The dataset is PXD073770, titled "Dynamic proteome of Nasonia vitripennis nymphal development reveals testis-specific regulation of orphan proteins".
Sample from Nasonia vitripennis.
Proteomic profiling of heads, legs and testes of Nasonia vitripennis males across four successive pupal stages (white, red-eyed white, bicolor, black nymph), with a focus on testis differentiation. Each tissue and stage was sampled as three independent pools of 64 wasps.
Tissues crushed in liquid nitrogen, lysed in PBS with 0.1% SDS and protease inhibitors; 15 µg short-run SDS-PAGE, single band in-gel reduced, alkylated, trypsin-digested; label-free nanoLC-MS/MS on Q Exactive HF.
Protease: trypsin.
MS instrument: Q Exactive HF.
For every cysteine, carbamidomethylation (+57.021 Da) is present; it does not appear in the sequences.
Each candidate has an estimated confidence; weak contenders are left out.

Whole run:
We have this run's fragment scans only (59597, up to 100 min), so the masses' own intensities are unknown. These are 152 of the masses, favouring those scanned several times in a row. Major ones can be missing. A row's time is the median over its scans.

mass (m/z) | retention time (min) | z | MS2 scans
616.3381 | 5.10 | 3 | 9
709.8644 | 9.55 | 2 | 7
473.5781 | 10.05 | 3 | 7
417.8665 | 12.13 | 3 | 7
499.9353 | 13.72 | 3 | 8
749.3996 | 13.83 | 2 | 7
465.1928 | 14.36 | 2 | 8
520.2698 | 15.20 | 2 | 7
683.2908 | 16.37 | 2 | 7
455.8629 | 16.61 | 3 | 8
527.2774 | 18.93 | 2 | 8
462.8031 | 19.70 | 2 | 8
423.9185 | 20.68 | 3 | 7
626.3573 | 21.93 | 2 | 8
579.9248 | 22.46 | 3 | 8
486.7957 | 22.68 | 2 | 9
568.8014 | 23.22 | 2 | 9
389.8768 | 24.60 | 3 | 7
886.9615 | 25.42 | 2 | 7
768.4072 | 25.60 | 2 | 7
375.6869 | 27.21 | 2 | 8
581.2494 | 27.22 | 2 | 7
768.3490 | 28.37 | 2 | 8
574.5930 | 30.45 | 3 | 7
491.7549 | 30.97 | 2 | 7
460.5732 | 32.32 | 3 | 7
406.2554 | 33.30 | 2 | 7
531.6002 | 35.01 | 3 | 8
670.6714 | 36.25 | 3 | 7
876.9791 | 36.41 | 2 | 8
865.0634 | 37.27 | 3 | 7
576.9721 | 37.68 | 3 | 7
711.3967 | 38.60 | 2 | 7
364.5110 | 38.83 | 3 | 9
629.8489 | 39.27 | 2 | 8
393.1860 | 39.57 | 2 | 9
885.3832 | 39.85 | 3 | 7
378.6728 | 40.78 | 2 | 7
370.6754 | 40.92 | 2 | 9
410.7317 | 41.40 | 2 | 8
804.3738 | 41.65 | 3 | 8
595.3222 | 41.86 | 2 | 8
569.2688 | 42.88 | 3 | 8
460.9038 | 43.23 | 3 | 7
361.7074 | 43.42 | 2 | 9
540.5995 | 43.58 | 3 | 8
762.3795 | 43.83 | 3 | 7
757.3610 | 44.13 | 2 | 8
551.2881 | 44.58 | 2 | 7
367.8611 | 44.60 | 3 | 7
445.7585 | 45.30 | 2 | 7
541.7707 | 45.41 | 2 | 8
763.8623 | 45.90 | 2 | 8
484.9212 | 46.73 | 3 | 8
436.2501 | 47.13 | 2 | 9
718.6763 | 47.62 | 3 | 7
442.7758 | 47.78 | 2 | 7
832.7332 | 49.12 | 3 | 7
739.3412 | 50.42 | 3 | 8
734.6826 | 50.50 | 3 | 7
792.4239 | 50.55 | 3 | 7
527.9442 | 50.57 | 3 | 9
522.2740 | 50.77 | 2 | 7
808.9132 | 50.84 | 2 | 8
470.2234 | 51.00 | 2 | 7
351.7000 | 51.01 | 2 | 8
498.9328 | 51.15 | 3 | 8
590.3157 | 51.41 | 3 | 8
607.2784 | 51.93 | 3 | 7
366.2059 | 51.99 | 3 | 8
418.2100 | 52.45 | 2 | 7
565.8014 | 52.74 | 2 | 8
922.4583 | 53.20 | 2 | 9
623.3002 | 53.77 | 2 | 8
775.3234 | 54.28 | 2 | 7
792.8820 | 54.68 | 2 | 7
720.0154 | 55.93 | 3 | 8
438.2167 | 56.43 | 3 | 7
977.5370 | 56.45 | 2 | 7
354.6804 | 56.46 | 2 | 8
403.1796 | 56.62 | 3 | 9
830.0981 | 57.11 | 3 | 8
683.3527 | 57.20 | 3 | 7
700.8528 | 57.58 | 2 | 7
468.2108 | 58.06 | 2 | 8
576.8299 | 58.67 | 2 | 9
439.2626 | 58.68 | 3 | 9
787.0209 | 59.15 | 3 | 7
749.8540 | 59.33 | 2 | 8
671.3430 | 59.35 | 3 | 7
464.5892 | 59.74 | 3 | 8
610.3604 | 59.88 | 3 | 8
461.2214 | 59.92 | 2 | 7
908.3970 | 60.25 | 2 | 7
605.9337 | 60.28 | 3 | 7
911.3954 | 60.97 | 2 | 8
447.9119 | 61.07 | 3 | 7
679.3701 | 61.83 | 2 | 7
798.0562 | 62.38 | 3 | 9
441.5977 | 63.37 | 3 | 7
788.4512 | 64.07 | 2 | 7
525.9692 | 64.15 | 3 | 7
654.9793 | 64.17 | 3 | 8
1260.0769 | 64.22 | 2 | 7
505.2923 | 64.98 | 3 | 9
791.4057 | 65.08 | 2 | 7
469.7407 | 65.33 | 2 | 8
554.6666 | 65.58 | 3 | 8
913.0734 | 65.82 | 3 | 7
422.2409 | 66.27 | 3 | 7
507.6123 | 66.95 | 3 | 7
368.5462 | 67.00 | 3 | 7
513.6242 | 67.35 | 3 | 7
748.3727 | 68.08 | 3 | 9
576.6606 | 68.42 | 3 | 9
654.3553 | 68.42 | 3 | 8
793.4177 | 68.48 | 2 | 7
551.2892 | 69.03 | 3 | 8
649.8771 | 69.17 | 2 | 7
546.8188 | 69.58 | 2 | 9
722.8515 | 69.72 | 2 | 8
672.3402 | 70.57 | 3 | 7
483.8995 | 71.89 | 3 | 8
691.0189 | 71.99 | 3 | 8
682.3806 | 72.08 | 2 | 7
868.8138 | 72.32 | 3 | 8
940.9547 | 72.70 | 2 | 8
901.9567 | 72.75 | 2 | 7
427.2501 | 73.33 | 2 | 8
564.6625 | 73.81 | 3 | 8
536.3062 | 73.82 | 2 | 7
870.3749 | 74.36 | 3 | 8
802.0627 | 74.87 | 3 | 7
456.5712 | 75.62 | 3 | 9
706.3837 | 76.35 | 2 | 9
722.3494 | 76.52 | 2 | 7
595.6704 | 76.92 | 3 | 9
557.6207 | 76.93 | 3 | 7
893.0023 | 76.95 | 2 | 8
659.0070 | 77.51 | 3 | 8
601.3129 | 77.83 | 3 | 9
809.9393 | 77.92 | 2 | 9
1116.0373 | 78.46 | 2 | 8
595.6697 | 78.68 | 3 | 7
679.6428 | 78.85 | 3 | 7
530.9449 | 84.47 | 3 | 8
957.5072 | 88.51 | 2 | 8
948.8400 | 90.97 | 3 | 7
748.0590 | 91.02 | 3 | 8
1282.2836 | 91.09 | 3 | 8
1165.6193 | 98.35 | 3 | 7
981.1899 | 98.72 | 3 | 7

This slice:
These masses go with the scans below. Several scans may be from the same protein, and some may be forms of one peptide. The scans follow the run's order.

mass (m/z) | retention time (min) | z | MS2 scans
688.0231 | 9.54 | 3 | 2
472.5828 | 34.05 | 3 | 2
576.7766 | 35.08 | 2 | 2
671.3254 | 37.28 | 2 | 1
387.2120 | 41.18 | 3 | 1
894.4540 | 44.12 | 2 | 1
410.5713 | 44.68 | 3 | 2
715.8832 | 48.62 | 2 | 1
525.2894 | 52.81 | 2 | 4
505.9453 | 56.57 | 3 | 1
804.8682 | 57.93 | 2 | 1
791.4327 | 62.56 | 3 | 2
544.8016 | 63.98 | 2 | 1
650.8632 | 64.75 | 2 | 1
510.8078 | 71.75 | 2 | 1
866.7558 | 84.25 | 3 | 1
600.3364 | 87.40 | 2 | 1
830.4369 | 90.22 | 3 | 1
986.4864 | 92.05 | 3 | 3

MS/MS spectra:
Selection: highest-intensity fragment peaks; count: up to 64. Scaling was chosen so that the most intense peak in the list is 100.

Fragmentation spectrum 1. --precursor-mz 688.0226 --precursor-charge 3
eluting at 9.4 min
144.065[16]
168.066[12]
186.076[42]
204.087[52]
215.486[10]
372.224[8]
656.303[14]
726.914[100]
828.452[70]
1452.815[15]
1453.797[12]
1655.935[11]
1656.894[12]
Identified fragments: none
Peptide candidates: no peptide assigned

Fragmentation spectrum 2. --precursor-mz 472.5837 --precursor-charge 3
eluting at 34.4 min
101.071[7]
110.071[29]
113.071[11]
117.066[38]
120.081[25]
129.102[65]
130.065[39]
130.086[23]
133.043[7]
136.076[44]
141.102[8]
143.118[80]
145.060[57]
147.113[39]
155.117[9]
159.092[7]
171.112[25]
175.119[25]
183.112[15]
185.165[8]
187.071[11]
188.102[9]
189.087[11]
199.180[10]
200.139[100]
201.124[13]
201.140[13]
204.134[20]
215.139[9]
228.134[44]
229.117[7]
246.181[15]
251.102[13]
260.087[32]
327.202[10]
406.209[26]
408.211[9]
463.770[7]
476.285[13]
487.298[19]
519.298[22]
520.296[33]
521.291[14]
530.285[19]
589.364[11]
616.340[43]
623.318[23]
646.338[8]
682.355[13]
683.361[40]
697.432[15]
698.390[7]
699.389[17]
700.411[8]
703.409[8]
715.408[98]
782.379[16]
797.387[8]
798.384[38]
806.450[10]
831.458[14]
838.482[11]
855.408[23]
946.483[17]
Identified fragments: none
Peptide candidates: no confident match
Seems to contain ions of: SGDYLCVK (2+, m/z 471.22): b2 145.060, y1 147.113, y2 246.181, b3 260.087, y3 406.209, y4 519.298, y5 682.355, y6 797.387

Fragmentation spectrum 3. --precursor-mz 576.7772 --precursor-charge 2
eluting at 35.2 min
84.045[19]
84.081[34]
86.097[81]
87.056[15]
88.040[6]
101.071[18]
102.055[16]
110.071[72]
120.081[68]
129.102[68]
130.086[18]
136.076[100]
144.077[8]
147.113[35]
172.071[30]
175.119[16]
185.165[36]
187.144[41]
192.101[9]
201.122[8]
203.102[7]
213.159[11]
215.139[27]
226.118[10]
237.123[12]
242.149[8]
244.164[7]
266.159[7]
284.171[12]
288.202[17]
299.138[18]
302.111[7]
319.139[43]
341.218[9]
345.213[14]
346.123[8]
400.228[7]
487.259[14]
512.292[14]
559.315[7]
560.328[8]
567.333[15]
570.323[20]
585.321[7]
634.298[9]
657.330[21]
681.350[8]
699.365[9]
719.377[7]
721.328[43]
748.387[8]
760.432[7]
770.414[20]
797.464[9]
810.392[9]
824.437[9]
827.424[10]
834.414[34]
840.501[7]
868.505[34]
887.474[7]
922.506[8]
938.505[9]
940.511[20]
Identified fragments:
mz,ion
84.045,immonium Q-17
86.097,immonium L/I
87.056,a1
101.071,immonium Q
120.081,immonium F
144.077,a2
172.071,b2
175.119,y1
302.111,b3-17
319.139,b3
400.228,y3
487.259,y4
634.298,y5
657.330,y6-64
721.328,y6
770.414,y7-64
834.414,y7
Peptide candidates: {"NGFLSM(ox)SPQR": "near certain, 99%"}
Protein: UTP--glucose-1-phosphate uridylyltransferase (100122586, A0A7M7GF71)

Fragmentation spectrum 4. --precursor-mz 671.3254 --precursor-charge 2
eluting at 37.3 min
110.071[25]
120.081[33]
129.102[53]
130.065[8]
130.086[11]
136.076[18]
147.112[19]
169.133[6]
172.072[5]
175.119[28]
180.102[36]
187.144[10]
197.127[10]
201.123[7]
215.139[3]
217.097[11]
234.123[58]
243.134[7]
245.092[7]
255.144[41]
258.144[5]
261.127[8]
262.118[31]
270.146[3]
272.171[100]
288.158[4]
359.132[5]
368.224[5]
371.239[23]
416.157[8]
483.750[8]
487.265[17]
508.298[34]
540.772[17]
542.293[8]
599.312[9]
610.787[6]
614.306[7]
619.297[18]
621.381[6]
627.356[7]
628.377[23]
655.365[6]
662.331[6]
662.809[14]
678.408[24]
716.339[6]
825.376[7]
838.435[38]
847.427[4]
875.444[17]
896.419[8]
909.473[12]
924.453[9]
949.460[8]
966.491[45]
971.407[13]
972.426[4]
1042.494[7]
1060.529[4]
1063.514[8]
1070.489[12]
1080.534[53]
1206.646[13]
Identified fragments:
mz,ion
110.071,immonium H
120.081,immonium F
169.133,internal-VP-28
172.072,internal-NG
175.119,y1
197.127,internal-VP
234.123,a2
245.092,b2-17
255.144,y2-17
262.118,b2
272.171,y2
359.132,b3-17
371.239,y3
416.157,b4-17
483.750,y9(2+)
508.298,y4
540.772,y10(2+)
614.306,y11(2+)
621.381,y5
662.809,precursor-17(2+)
678.408,y6
838.435,y7
909.473,y8
949.460,y9-17
966.491,y9
971.407,b9
1042.494,a10
1063.514,y10-17
1070.489,b10
1080.534,y10
Peptide candidates: {"NFNGACGIHVPR": "near certain, 99%"}
Protein: UTP--glucose-1-phosphate uridylyltransferase (100122586, A0A7M7GF71)

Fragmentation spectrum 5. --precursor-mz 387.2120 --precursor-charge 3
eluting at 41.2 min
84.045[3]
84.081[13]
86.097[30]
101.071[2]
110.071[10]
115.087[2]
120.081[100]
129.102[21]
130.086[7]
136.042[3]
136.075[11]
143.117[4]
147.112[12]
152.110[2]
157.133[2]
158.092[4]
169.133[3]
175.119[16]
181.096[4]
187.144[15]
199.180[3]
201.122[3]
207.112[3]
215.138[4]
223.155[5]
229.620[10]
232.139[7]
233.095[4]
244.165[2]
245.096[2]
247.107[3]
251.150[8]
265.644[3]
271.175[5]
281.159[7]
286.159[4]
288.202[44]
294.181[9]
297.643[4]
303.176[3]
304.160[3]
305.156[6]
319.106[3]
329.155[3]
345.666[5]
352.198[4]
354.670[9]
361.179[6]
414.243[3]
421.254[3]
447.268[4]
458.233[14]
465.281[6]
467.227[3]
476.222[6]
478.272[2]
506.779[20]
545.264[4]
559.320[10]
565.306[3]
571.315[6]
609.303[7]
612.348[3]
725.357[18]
Identified fragments:
mz,ion
86.097,immonium L/I
120.081,immonium F
158.092,y1-17
175.119,y1
271.175,y2-17
286.159,y5(2+)
288.202,y2
329.155,internal-GDR
476.222,b4
478.272,y8(2+)
506.779,y9(2+)
571.315,y5
Peptide candidates: {"FGDRIPADLR": "near certain, 99%"}
Protein: Sodium/potassium-transporting ATPase subunit alpha (A0A7M7IQN1)

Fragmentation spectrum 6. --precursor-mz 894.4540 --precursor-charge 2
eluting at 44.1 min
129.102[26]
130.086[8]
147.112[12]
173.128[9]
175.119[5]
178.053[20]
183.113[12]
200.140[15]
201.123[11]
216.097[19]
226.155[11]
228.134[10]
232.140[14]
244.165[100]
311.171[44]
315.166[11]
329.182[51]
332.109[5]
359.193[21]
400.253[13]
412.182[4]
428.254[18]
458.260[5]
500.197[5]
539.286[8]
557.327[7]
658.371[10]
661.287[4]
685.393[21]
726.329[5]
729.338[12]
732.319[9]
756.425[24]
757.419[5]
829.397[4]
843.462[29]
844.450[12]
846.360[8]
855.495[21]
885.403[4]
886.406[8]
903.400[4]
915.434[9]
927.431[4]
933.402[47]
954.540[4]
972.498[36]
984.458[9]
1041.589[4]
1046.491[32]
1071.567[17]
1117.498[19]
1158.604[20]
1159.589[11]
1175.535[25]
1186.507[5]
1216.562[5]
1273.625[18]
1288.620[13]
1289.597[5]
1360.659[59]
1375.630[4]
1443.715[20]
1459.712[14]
Identified fragments:
mz,ion
129.102,y1-18
130.086,y1-17
147.112,y1
173.128,a2
183.113,b2-18
200.140,internal-QV-28
201.123,b2
216.097,internal-SQ
226.155,y2-18
228.134,internal-QV
244.165,y2
311.171,b3-18
315.166,internal-SQV
329.182,b3
359.193,y3
400.253,a4
428.254,b4
458.260,y4
557.327,y5
658.371,y6
829.397,y16-17(2+)
843.462,y8
927.431,b9-18
972.498,y9
984.458,b10-18
1071.567,y10
1158.604,y11
1273.625,y12
1360.659,y13
1459.712,y14
Peptide candidates: {"LSQVSDSVEGQTVVDPK": "near certain, 99%"}
Protein: Pre-mRNA-processing factor 6 (100120585, A0A7M7LM31)

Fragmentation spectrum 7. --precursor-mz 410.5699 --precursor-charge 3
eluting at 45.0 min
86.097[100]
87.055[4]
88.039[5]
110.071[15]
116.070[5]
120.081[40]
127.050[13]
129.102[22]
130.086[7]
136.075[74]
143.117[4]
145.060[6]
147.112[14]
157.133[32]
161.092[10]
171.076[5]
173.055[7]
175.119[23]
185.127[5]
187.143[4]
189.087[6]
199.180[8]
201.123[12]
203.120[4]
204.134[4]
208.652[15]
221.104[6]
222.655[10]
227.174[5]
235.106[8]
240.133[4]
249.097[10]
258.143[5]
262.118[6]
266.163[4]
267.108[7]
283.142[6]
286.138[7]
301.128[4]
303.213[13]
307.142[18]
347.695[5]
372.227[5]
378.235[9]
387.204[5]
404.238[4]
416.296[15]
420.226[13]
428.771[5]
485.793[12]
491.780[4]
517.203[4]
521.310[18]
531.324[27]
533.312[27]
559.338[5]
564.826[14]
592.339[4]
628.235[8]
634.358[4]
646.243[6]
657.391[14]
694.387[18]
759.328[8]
Identified fragments:
mz,ion
86.097,immonium L/I
87.055,immonium N
88.039,immonium D
161.092,a2
171.076,b2-18
175.119,y1
189.087,b2
222.655,y3(2+)
372.227,y6(2+)
428.771,y7(2+)
485.793,y8(2+)
521.310,y9(2+)
564.826,y10(2+)
Peptide candidates: {"TSANIIADLRR": "near certain, 99%"}
Protein: BRCA1-associated ATM activator 1 (A0A7M7M7U6)

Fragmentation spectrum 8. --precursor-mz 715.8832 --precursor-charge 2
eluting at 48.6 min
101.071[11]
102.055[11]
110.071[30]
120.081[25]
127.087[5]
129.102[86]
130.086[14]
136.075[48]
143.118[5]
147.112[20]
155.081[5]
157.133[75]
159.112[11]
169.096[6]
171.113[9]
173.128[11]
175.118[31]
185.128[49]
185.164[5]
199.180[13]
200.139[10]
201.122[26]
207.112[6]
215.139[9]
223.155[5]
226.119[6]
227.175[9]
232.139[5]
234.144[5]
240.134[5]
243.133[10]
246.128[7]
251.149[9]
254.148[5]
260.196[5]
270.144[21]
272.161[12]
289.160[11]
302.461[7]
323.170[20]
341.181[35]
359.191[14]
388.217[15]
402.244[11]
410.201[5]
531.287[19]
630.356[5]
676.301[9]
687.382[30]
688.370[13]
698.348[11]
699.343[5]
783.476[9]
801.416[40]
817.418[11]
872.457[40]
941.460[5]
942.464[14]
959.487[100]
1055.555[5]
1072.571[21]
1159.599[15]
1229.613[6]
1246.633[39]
Identified fragments:
mz,ion
102.055,immonium E
157.133,a2
173.128,internal-IS-28
175.118,y1
185.128,b2
201.122,internal-IS
215.139,internal-EI-28
243.133,internal-EI
254.148,b3-18
272.161,b3
289.160,y2
341.181,b4-18
359.191,b4
402.244,y3
531.287,y4
687.382,y6
801.416,b9
872.457,y8
942.464,y9-17
959.487,y9
1055.555,y10-17
1072.571,y10
1159.599,y11
1229.613,y12-17
1246.633,y12
Peptide candidates: {"AISSLSANGVEINR": "near certain, 99%"}
Protein: Pre-mRNA-processing factor 6 (100120585, A0A7M7LM31)

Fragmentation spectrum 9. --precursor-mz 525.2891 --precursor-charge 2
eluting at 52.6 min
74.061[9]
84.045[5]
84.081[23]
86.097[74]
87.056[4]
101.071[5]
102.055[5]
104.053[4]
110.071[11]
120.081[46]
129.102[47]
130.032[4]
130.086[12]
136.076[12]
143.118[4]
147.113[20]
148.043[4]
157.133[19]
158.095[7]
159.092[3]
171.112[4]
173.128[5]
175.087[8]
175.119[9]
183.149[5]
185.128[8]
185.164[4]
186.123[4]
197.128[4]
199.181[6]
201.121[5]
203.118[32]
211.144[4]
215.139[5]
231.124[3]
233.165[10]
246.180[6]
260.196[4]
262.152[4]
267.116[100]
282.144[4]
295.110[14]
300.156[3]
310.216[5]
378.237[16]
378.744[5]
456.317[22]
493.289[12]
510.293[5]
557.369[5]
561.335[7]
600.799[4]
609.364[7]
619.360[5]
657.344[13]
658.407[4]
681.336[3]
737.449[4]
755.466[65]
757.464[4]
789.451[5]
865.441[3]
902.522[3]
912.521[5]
Identified fragments:
mz,ion
74.061,immonium T
84.081,immonium K-17
86.097,immonium L/I
104.053,immonium M
120.081,immonium F
129.102,y1-18
130.086,y1-17
147.113,y1
183.149,internal-PL-28
211.144,internal-PL
246.180,y2
267.116,a2
282.144,internal-PTT-18
295.110,b2
300.156,internal-PTT
378.237,y7(2+)
456.317,y4
493.289,precursor-64(2+)
510.293,internal-PTTPL
557.369,y5
609.364,internal-PTTPLV
658.407,y6
737.449,y7-18
755.466,y7
902.522,y8
Peptide candidates: {"M(ox)FPTTPLVK": "near certain, 99%"}
Protein: UTP--glucose-1-phosphate uridylyltransferase (100122586, A0A7M7GF71)

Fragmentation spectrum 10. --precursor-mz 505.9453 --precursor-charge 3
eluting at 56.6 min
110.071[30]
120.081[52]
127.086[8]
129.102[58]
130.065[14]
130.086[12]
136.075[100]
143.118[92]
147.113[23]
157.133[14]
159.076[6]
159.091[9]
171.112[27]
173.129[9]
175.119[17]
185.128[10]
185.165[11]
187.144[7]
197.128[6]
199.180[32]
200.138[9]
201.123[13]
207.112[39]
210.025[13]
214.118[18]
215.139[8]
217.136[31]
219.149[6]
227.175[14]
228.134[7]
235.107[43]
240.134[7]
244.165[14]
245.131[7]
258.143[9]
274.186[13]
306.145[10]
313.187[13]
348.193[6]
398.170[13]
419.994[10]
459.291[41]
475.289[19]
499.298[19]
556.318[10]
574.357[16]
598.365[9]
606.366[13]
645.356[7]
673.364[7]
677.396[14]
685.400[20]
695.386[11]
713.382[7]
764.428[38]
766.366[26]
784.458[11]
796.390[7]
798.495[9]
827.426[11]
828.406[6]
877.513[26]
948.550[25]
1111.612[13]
Identified fragments:
mz,ion
120.081,immonium F
129.102,y1-18
130.086,y1-17
136.075,immonium Y
143.118,a2
147.113,y1
157.133,internal-AL-28
159.076,internal-SA
171.112,b2
173.129,internal-LS-28
185.128,internal-AL
201.123,internal-LS
207.112,internal-YA-28
235.107,internal-YA
306.145,internal-AYA
313.187,internal-PSK
348.193,internal-YAL
398.170,internal-YAY
459.291,y4
606.366,y5
673.364,y12(2+)
677.396,y6
764.428,y7
877.513,y8
948.550,y9
1111.612,y10
Peptide candidates: {"AVYAYALSAFPSKK": "near certain, 99%"}
Protein: Pre-mRNA-processing factor 6 (100120585, A0A7M7LM31)
Probable second peptide in the scan: KIENLDNLVSLQK (3+, m/z 505.29): y4 475.289, y5 574.357, b6 713.382, b7 827.426

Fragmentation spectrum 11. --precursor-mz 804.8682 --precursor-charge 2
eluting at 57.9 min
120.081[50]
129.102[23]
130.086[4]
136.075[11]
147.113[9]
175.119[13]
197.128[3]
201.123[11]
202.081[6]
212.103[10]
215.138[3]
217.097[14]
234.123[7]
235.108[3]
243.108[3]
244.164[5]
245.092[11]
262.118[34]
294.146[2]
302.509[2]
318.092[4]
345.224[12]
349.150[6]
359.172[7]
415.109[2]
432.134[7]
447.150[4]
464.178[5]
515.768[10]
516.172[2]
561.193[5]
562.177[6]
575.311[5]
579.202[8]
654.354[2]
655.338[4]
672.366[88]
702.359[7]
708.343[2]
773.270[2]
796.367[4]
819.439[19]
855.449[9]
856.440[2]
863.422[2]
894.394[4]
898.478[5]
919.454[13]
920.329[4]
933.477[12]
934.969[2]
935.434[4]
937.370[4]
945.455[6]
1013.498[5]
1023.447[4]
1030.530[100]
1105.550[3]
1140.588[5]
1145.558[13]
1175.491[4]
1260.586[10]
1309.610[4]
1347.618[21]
Identified fragments:
mz,ion
120.081,immonium F
175.119,y1
202.081,internal-NS
212.103,internal-PN
234.123,a2
245.092,b2-17
262.118,b2
318.092,internal-SDD
345.224,y3
349.150,b3
359.172,internal-PNF
432.134,internal-NSDD
447.150,b4-17
464.178,b4
515.768,y9(2+)
561.193,b5-18
562.177,b5-17
575.311,y5
579.202,b5
654.354,y6-18
655.338,y6-17
672.366,y6
773.270,b7-17
819.439,y7
933.477,y8
937.370,b8
1013.498,y9-17
1030.530,y9
1145.558,y10
1260.586,y11
1347.618,y12
Peptide candidates: {"FNSDDPNFPTEGLR": "near certain, 99%"}
Protein: Sodium/potassium-transporting ATPase subunit alpha (A0A7M7IQN1)

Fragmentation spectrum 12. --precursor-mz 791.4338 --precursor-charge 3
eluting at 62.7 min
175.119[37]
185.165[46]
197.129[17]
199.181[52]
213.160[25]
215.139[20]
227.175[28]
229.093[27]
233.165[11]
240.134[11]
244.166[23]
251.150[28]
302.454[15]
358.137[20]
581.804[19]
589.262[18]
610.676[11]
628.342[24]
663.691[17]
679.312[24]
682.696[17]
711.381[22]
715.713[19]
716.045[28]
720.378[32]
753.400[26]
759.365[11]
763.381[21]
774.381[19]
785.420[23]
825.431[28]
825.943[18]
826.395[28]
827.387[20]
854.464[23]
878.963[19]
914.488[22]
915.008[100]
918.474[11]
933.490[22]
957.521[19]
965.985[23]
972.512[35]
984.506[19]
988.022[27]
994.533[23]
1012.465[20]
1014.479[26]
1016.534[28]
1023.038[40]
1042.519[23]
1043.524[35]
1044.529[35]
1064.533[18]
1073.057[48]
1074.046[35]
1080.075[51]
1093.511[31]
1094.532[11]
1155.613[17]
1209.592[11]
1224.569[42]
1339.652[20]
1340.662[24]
Identified fragments: none
Peptide candidates: no reliable match

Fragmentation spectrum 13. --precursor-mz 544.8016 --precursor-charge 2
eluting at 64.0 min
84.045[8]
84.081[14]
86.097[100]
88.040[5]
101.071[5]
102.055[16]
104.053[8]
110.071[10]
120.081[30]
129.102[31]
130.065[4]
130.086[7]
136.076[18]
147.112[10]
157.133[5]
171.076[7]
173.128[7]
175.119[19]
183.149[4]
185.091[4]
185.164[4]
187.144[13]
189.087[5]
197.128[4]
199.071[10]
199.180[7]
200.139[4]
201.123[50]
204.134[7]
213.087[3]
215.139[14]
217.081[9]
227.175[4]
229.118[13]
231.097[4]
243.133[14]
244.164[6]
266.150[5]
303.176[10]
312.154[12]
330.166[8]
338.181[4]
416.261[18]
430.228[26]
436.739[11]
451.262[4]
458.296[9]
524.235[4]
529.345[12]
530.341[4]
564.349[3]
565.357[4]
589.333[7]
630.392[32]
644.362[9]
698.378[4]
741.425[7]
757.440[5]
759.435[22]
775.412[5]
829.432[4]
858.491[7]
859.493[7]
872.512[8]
Identified fragments:
mz,ion
84.045,immonium E-18
86.097,immonium L/I
101.071,immonium Q
102.055,a1
175.119,y1
189.087,a2
199.071,b2-18
217.081,b2
303.176,y2
312.154,b3-18
330.166,b3
416.261,y3
529.345,y4
630.392,y5
741.425,y6-18
759.435,y6
872.512,y7
Peptide candidates: {"ESLETLLQR": "near certain, 99%"}
Protein: Pre-mRNA-processing factor 6 (100120585, A0A7M7LM31)
Probable second peptide in the scan: DITLTLPEGK (2+, m/z 543.81): y1 147.112, y2 204.134, b2 229.118, y4 430.228, y6 644.362, y7 757.440, y8 858.491

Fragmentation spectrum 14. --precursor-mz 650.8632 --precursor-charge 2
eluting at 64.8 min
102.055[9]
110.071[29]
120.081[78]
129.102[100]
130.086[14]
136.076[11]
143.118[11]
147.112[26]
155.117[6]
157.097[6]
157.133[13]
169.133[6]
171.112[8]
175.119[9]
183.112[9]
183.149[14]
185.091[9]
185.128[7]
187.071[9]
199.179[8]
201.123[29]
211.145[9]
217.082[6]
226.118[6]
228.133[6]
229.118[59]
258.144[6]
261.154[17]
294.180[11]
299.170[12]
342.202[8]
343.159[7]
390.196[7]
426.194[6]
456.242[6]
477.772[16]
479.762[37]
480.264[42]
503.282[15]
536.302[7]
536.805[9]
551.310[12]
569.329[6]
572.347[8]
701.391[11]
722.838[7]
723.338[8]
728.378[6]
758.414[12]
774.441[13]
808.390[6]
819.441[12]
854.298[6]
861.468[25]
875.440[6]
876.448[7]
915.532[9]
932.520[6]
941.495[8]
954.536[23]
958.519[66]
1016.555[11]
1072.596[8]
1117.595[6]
Identified fragments:
mz,ion
102.055,immonium E
129.102,y1-18
130.086,y1-17
147.112,y1
201.123,a2
229.118,b2
261.154,y2
342.202,b3
343.159,internal-PSGT
390.196,y3
456.242,internal-PSGTI
479.762,y9(2+)
480.264,y9(2+) 13C
503.282,y4
536.302,y10(2+)
536.805,y10(2+) 13C
569.329,internal-PSGTIL
774.441,y7
861.468,y8
941.495,y9-17
958.519,y9
Peptide candidates: {"IDLPSGTILENK at M+1": "near certain, 99%"}
Protein: UTP--glucose-1-phosphate uridylyltransferase (100122586, A0A7M7GF71)

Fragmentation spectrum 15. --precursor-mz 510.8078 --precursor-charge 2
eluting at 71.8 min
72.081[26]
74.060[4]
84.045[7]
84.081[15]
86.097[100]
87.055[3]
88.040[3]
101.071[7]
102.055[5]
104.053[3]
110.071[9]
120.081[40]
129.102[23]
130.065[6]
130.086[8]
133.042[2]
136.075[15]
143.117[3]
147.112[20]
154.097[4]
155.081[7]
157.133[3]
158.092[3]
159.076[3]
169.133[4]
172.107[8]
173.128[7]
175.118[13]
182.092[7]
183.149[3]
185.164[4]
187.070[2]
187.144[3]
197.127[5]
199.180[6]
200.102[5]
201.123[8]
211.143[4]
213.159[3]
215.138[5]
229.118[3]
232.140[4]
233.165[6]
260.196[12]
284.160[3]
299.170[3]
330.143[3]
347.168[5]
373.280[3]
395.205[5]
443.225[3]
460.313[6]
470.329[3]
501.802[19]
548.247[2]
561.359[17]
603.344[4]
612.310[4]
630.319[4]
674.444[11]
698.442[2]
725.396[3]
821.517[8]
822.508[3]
Identified fragments:
mz,ion
74.060,immonium T
84.045,immonium Q-17
84.081,immonium K-17
86.097,immonium L/I
101.071,a1
120.081,immonium F
129.102,y1-18
130.086,y1-17
147.112,y1
172.107,a2
173.128,internal-SI-28
182.092,b2-18
187.144,internal-LT-28
197.127,internal-LT-18
200.102,b2
201.123,internal-SI
215.138,internal-LT
260.196,y2
330.143,b3-17
347.168,b3
373.280,y3
443.225,b4-17
460.313,y4
501.802,precursor-18(2+)
561.359,y5
630.319,b6-18
674.444,y6
821.517,y7
Peptide candidates: {"QAFLTSILK": "near certain, 99%"}
Protein: BRCA1-associated ATM activator 1 (A0A7M7M7U6)

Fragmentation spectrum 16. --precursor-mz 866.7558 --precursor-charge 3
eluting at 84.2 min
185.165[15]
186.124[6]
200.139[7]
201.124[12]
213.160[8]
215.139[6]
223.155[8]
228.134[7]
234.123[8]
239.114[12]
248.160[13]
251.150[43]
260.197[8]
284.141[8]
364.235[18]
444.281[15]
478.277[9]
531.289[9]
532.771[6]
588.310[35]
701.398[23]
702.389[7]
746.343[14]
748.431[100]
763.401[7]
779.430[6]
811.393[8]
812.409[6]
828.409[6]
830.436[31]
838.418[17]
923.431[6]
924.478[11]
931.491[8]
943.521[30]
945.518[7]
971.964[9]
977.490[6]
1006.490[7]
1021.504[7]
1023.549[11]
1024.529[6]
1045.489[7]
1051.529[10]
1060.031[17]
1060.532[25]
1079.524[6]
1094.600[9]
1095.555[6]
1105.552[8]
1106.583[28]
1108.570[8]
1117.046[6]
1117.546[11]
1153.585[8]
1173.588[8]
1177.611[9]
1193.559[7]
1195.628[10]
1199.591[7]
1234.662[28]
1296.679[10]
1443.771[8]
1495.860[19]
Identified fragments:
mz,ion
185.165,a2
213.160,b2
228.134,internal-LGG
531.289,y5
588.310,y6
701.398,y7
746.343,b13(2+)
812.409,y15(2+)
830.436,y8
943.521,y9
1006.490,y18(2+)
1045.489,b9
1106.583,y10
1177.611,y11
Peptide candidates: {"VLDEEMKEAFNNAYLELGGLGER at M+1": "near certain, 98%"}
Protein: Sodium/potassium-transporting ATPase subunit alpha (A0A7M7IQN1)

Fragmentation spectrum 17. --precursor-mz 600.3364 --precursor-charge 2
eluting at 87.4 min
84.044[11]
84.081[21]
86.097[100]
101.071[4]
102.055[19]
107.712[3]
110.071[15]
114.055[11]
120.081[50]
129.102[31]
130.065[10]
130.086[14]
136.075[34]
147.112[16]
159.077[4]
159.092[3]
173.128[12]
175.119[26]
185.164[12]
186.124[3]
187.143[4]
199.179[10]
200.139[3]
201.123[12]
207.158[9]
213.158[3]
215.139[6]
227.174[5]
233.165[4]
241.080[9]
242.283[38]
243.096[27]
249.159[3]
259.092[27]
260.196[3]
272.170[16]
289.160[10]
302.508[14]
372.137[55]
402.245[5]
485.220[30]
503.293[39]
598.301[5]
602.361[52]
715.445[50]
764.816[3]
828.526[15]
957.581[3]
Identified fragments:
mz,ion
84.044,immonium E-18
86.097,immonium L/I
102.055,immonium E
114.055,b1
173.128,internal-VT-28
175.119,y1
185.164,internal-LV-28
187.143,internal-TL-28
199.179,internal-LL-28
201.123,internal-VT
213.158,internal-LV
215.139,internal-TL
227.174,internal-LL
241.080,internal-EE-18
243.096,b2
259.092,internal-EE
289.160,y2
372.137,b3
402.245,y3
485.220,b4
503.293,y4
598.301,b5
602.361,y5
715.445,y6
828.526,y7
957.581,y8
Peptide candidates: {"(ac)-AEELLVTLNR": "near certain, 99%"}
Protein: PH and SEC7 domain-containing protein 4 (A0A7M7H3B7)

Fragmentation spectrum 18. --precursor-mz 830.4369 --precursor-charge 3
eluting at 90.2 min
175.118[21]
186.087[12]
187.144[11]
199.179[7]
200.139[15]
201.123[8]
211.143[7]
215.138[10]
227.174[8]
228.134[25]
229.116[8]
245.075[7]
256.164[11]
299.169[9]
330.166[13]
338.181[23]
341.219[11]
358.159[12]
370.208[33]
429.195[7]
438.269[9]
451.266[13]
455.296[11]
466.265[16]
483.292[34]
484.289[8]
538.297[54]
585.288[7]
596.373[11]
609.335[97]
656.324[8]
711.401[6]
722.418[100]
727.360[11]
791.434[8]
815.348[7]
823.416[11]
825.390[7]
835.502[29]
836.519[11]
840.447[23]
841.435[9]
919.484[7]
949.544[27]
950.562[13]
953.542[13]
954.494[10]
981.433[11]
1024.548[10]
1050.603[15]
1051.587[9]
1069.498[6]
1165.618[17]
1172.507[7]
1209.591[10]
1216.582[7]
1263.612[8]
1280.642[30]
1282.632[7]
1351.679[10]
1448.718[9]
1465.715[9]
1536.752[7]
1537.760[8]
Identified fragments:
mz,ion
175.118,y1
186.087,internal-AN
199.179,internal-II-28
200.139,internal-IN-28
201.123,internal-SI
227.174,internal-II
228.134,internal-IN
229.116,internal-ID
245.075,internal-DE
256.164,b3
299.169,internal-AIN
338.181,y2
341.219,internal-INI
358.159,internal-IDE
370.208,b4
429.195,internal-DEIA
451.266,y3
455.296,a5
466.265,b5-17
483.292,b5
538.297,y4
596.373,b6
609.335,y5
711.401,b7
722.418,y6
823.416,b8-17
835.502,y7
840.447,b8
949.544,y8
1165.618,y10
1263.612,y11-17
1280.642,y11
1351.679,y12
1465.715,y13
1536.752,y14
1537.760,y14 13C
Peptide candidates: {"AAINIIDEIANADDTNLLASIYR": "near certain, 99%"}
Protein: BRCA1-associated ATM activator 1 (A0A7M7M7U6)

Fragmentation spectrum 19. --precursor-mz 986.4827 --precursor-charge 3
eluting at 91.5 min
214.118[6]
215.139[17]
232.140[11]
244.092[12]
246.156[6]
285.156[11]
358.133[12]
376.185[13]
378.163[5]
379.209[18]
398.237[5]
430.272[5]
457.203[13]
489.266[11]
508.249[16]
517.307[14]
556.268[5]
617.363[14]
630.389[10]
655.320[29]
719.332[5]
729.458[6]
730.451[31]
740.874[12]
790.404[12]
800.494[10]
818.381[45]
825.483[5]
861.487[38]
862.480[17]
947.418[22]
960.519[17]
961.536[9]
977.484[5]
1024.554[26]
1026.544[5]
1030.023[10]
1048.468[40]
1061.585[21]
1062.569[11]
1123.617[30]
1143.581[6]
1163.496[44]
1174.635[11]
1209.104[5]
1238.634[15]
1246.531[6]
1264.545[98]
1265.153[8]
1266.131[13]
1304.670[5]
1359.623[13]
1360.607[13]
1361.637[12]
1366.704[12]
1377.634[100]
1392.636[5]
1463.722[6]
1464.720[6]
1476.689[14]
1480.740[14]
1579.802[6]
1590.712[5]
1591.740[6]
Identified fragments: none
Peptide candidates: unassigned
Seems to contain ions of: KIFDLLMYVDQNVLTDTEYFEFGR (3+, m/z 986.15): y2 232.140, y3 379.209, y4 508.249, b5 617.363, y5 655.320, b6 730.451, y6 818.381, b7 861.487, b8 1024.554, y8 1048.468, b9 1123.617, y9 1163.496, y10 1264.545, b11 1366.704, y11 1377.634

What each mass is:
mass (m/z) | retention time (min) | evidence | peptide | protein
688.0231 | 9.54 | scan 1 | no label | -
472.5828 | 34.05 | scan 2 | no label | -
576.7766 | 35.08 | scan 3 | NGFLSM(ox)SPQR | UTP--glucose-1-phosphate uridylyltransferase (A0A7M7GF71)
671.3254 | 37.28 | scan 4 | NFNGACGIHVPR | UTP--glucose-1-phosphate uridylyltransferase (A0A7M7GF71)
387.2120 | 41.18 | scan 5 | FGDRIPADLR | Sodium/potassium-transporting ATPase subunit alpha (A0A7M7IQN1)
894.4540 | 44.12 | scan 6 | LSQVSDSVEGQTVVDPK | Pre-mRNA-processing factor 6 (A0A7M7LM31)
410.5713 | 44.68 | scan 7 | TSANIIADLRR | BRCA1-associated ATM activator 1 (A0A7M7M7U6)
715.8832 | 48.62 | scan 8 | AISSLSANGVEINR | Pre-mRNA-processing factor 6 (A0A7M7LM31)
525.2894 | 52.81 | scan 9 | M(ox)FPTTPLVK | UTP--glucose-1-phosphate uridylyltransferase (A0A7M7GF71)
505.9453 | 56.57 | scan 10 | AVYAYALSAFPSKK | Pre-mRNA-processing factor 6 (A0A7M7LM31)
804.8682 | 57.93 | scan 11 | FNSDDPNFPTEGLR | Sodium/potassium-transporting ATPase subunit alpha (A0A7M7IQN1)
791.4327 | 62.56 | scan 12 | no label | -
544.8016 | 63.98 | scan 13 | ESLETLLQR | Pre-mRNA-processing factor 6 (A0A7M7LM31)
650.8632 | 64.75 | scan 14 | IDLPSGTILENK at M+1 | UTP--glucose-1-phosphate uridylyltransferase (A0A7M7GF71)
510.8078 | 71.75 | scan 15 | QAFLTSILK | BRCA1-associated ATM activator 1 (A0A7M7M7U6)
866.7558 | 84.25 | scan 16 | VLDEEMKEAFNNAYLELGGLGER at M+1 | Sodium/potassium-transporting ATPase subunit alpha (A0A7M7IQN1)
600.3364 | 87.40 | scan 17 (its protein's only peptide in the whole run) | (ac)-AEELLVTLNR | PH and SEC7 domain-containing protein 4 (A0A7M7H3B7) (rests on one peptide)
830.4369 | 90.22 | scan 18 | AAINIIDEIANADDTNLLASIYR | BRCA1-associated ATM activator 1 (A0A7M7M7U6)
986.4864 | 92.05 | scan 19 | no label | -

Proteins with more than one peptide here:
- Scans 3, 4, 9 and 14: 4 peptides of UTP--glucose-1-phosphate uridylyltransferase (100122586, A0A7M7GF71). These scans cover residues 380-391, 415-433 and 489-500 of its 511 residues.
- Scans 5, 11 and 16: 3 peptides of Sodium/potassium-transporting ATPase subunit alpha (A0A7M7IQN1). These scans cover residues 216-225, 550-572 and 592-605 of its 1044 residues.
- Scans 6, 8, 10 and 13: 4 peptides of Pre-mRNA-processing factor 6 (100120585, A0A7M7LM31). These scans cover residues 244-260, 479-492, 550-563 and 580-588 of its 932 residues.
- Scans 7, 15 and 18: 3 peptides of BRCA1-associated ATM activator 1 (A0A7M7M7U6). These scans cover residues 805-815, 860-882 and 909-917 of its 960 residues.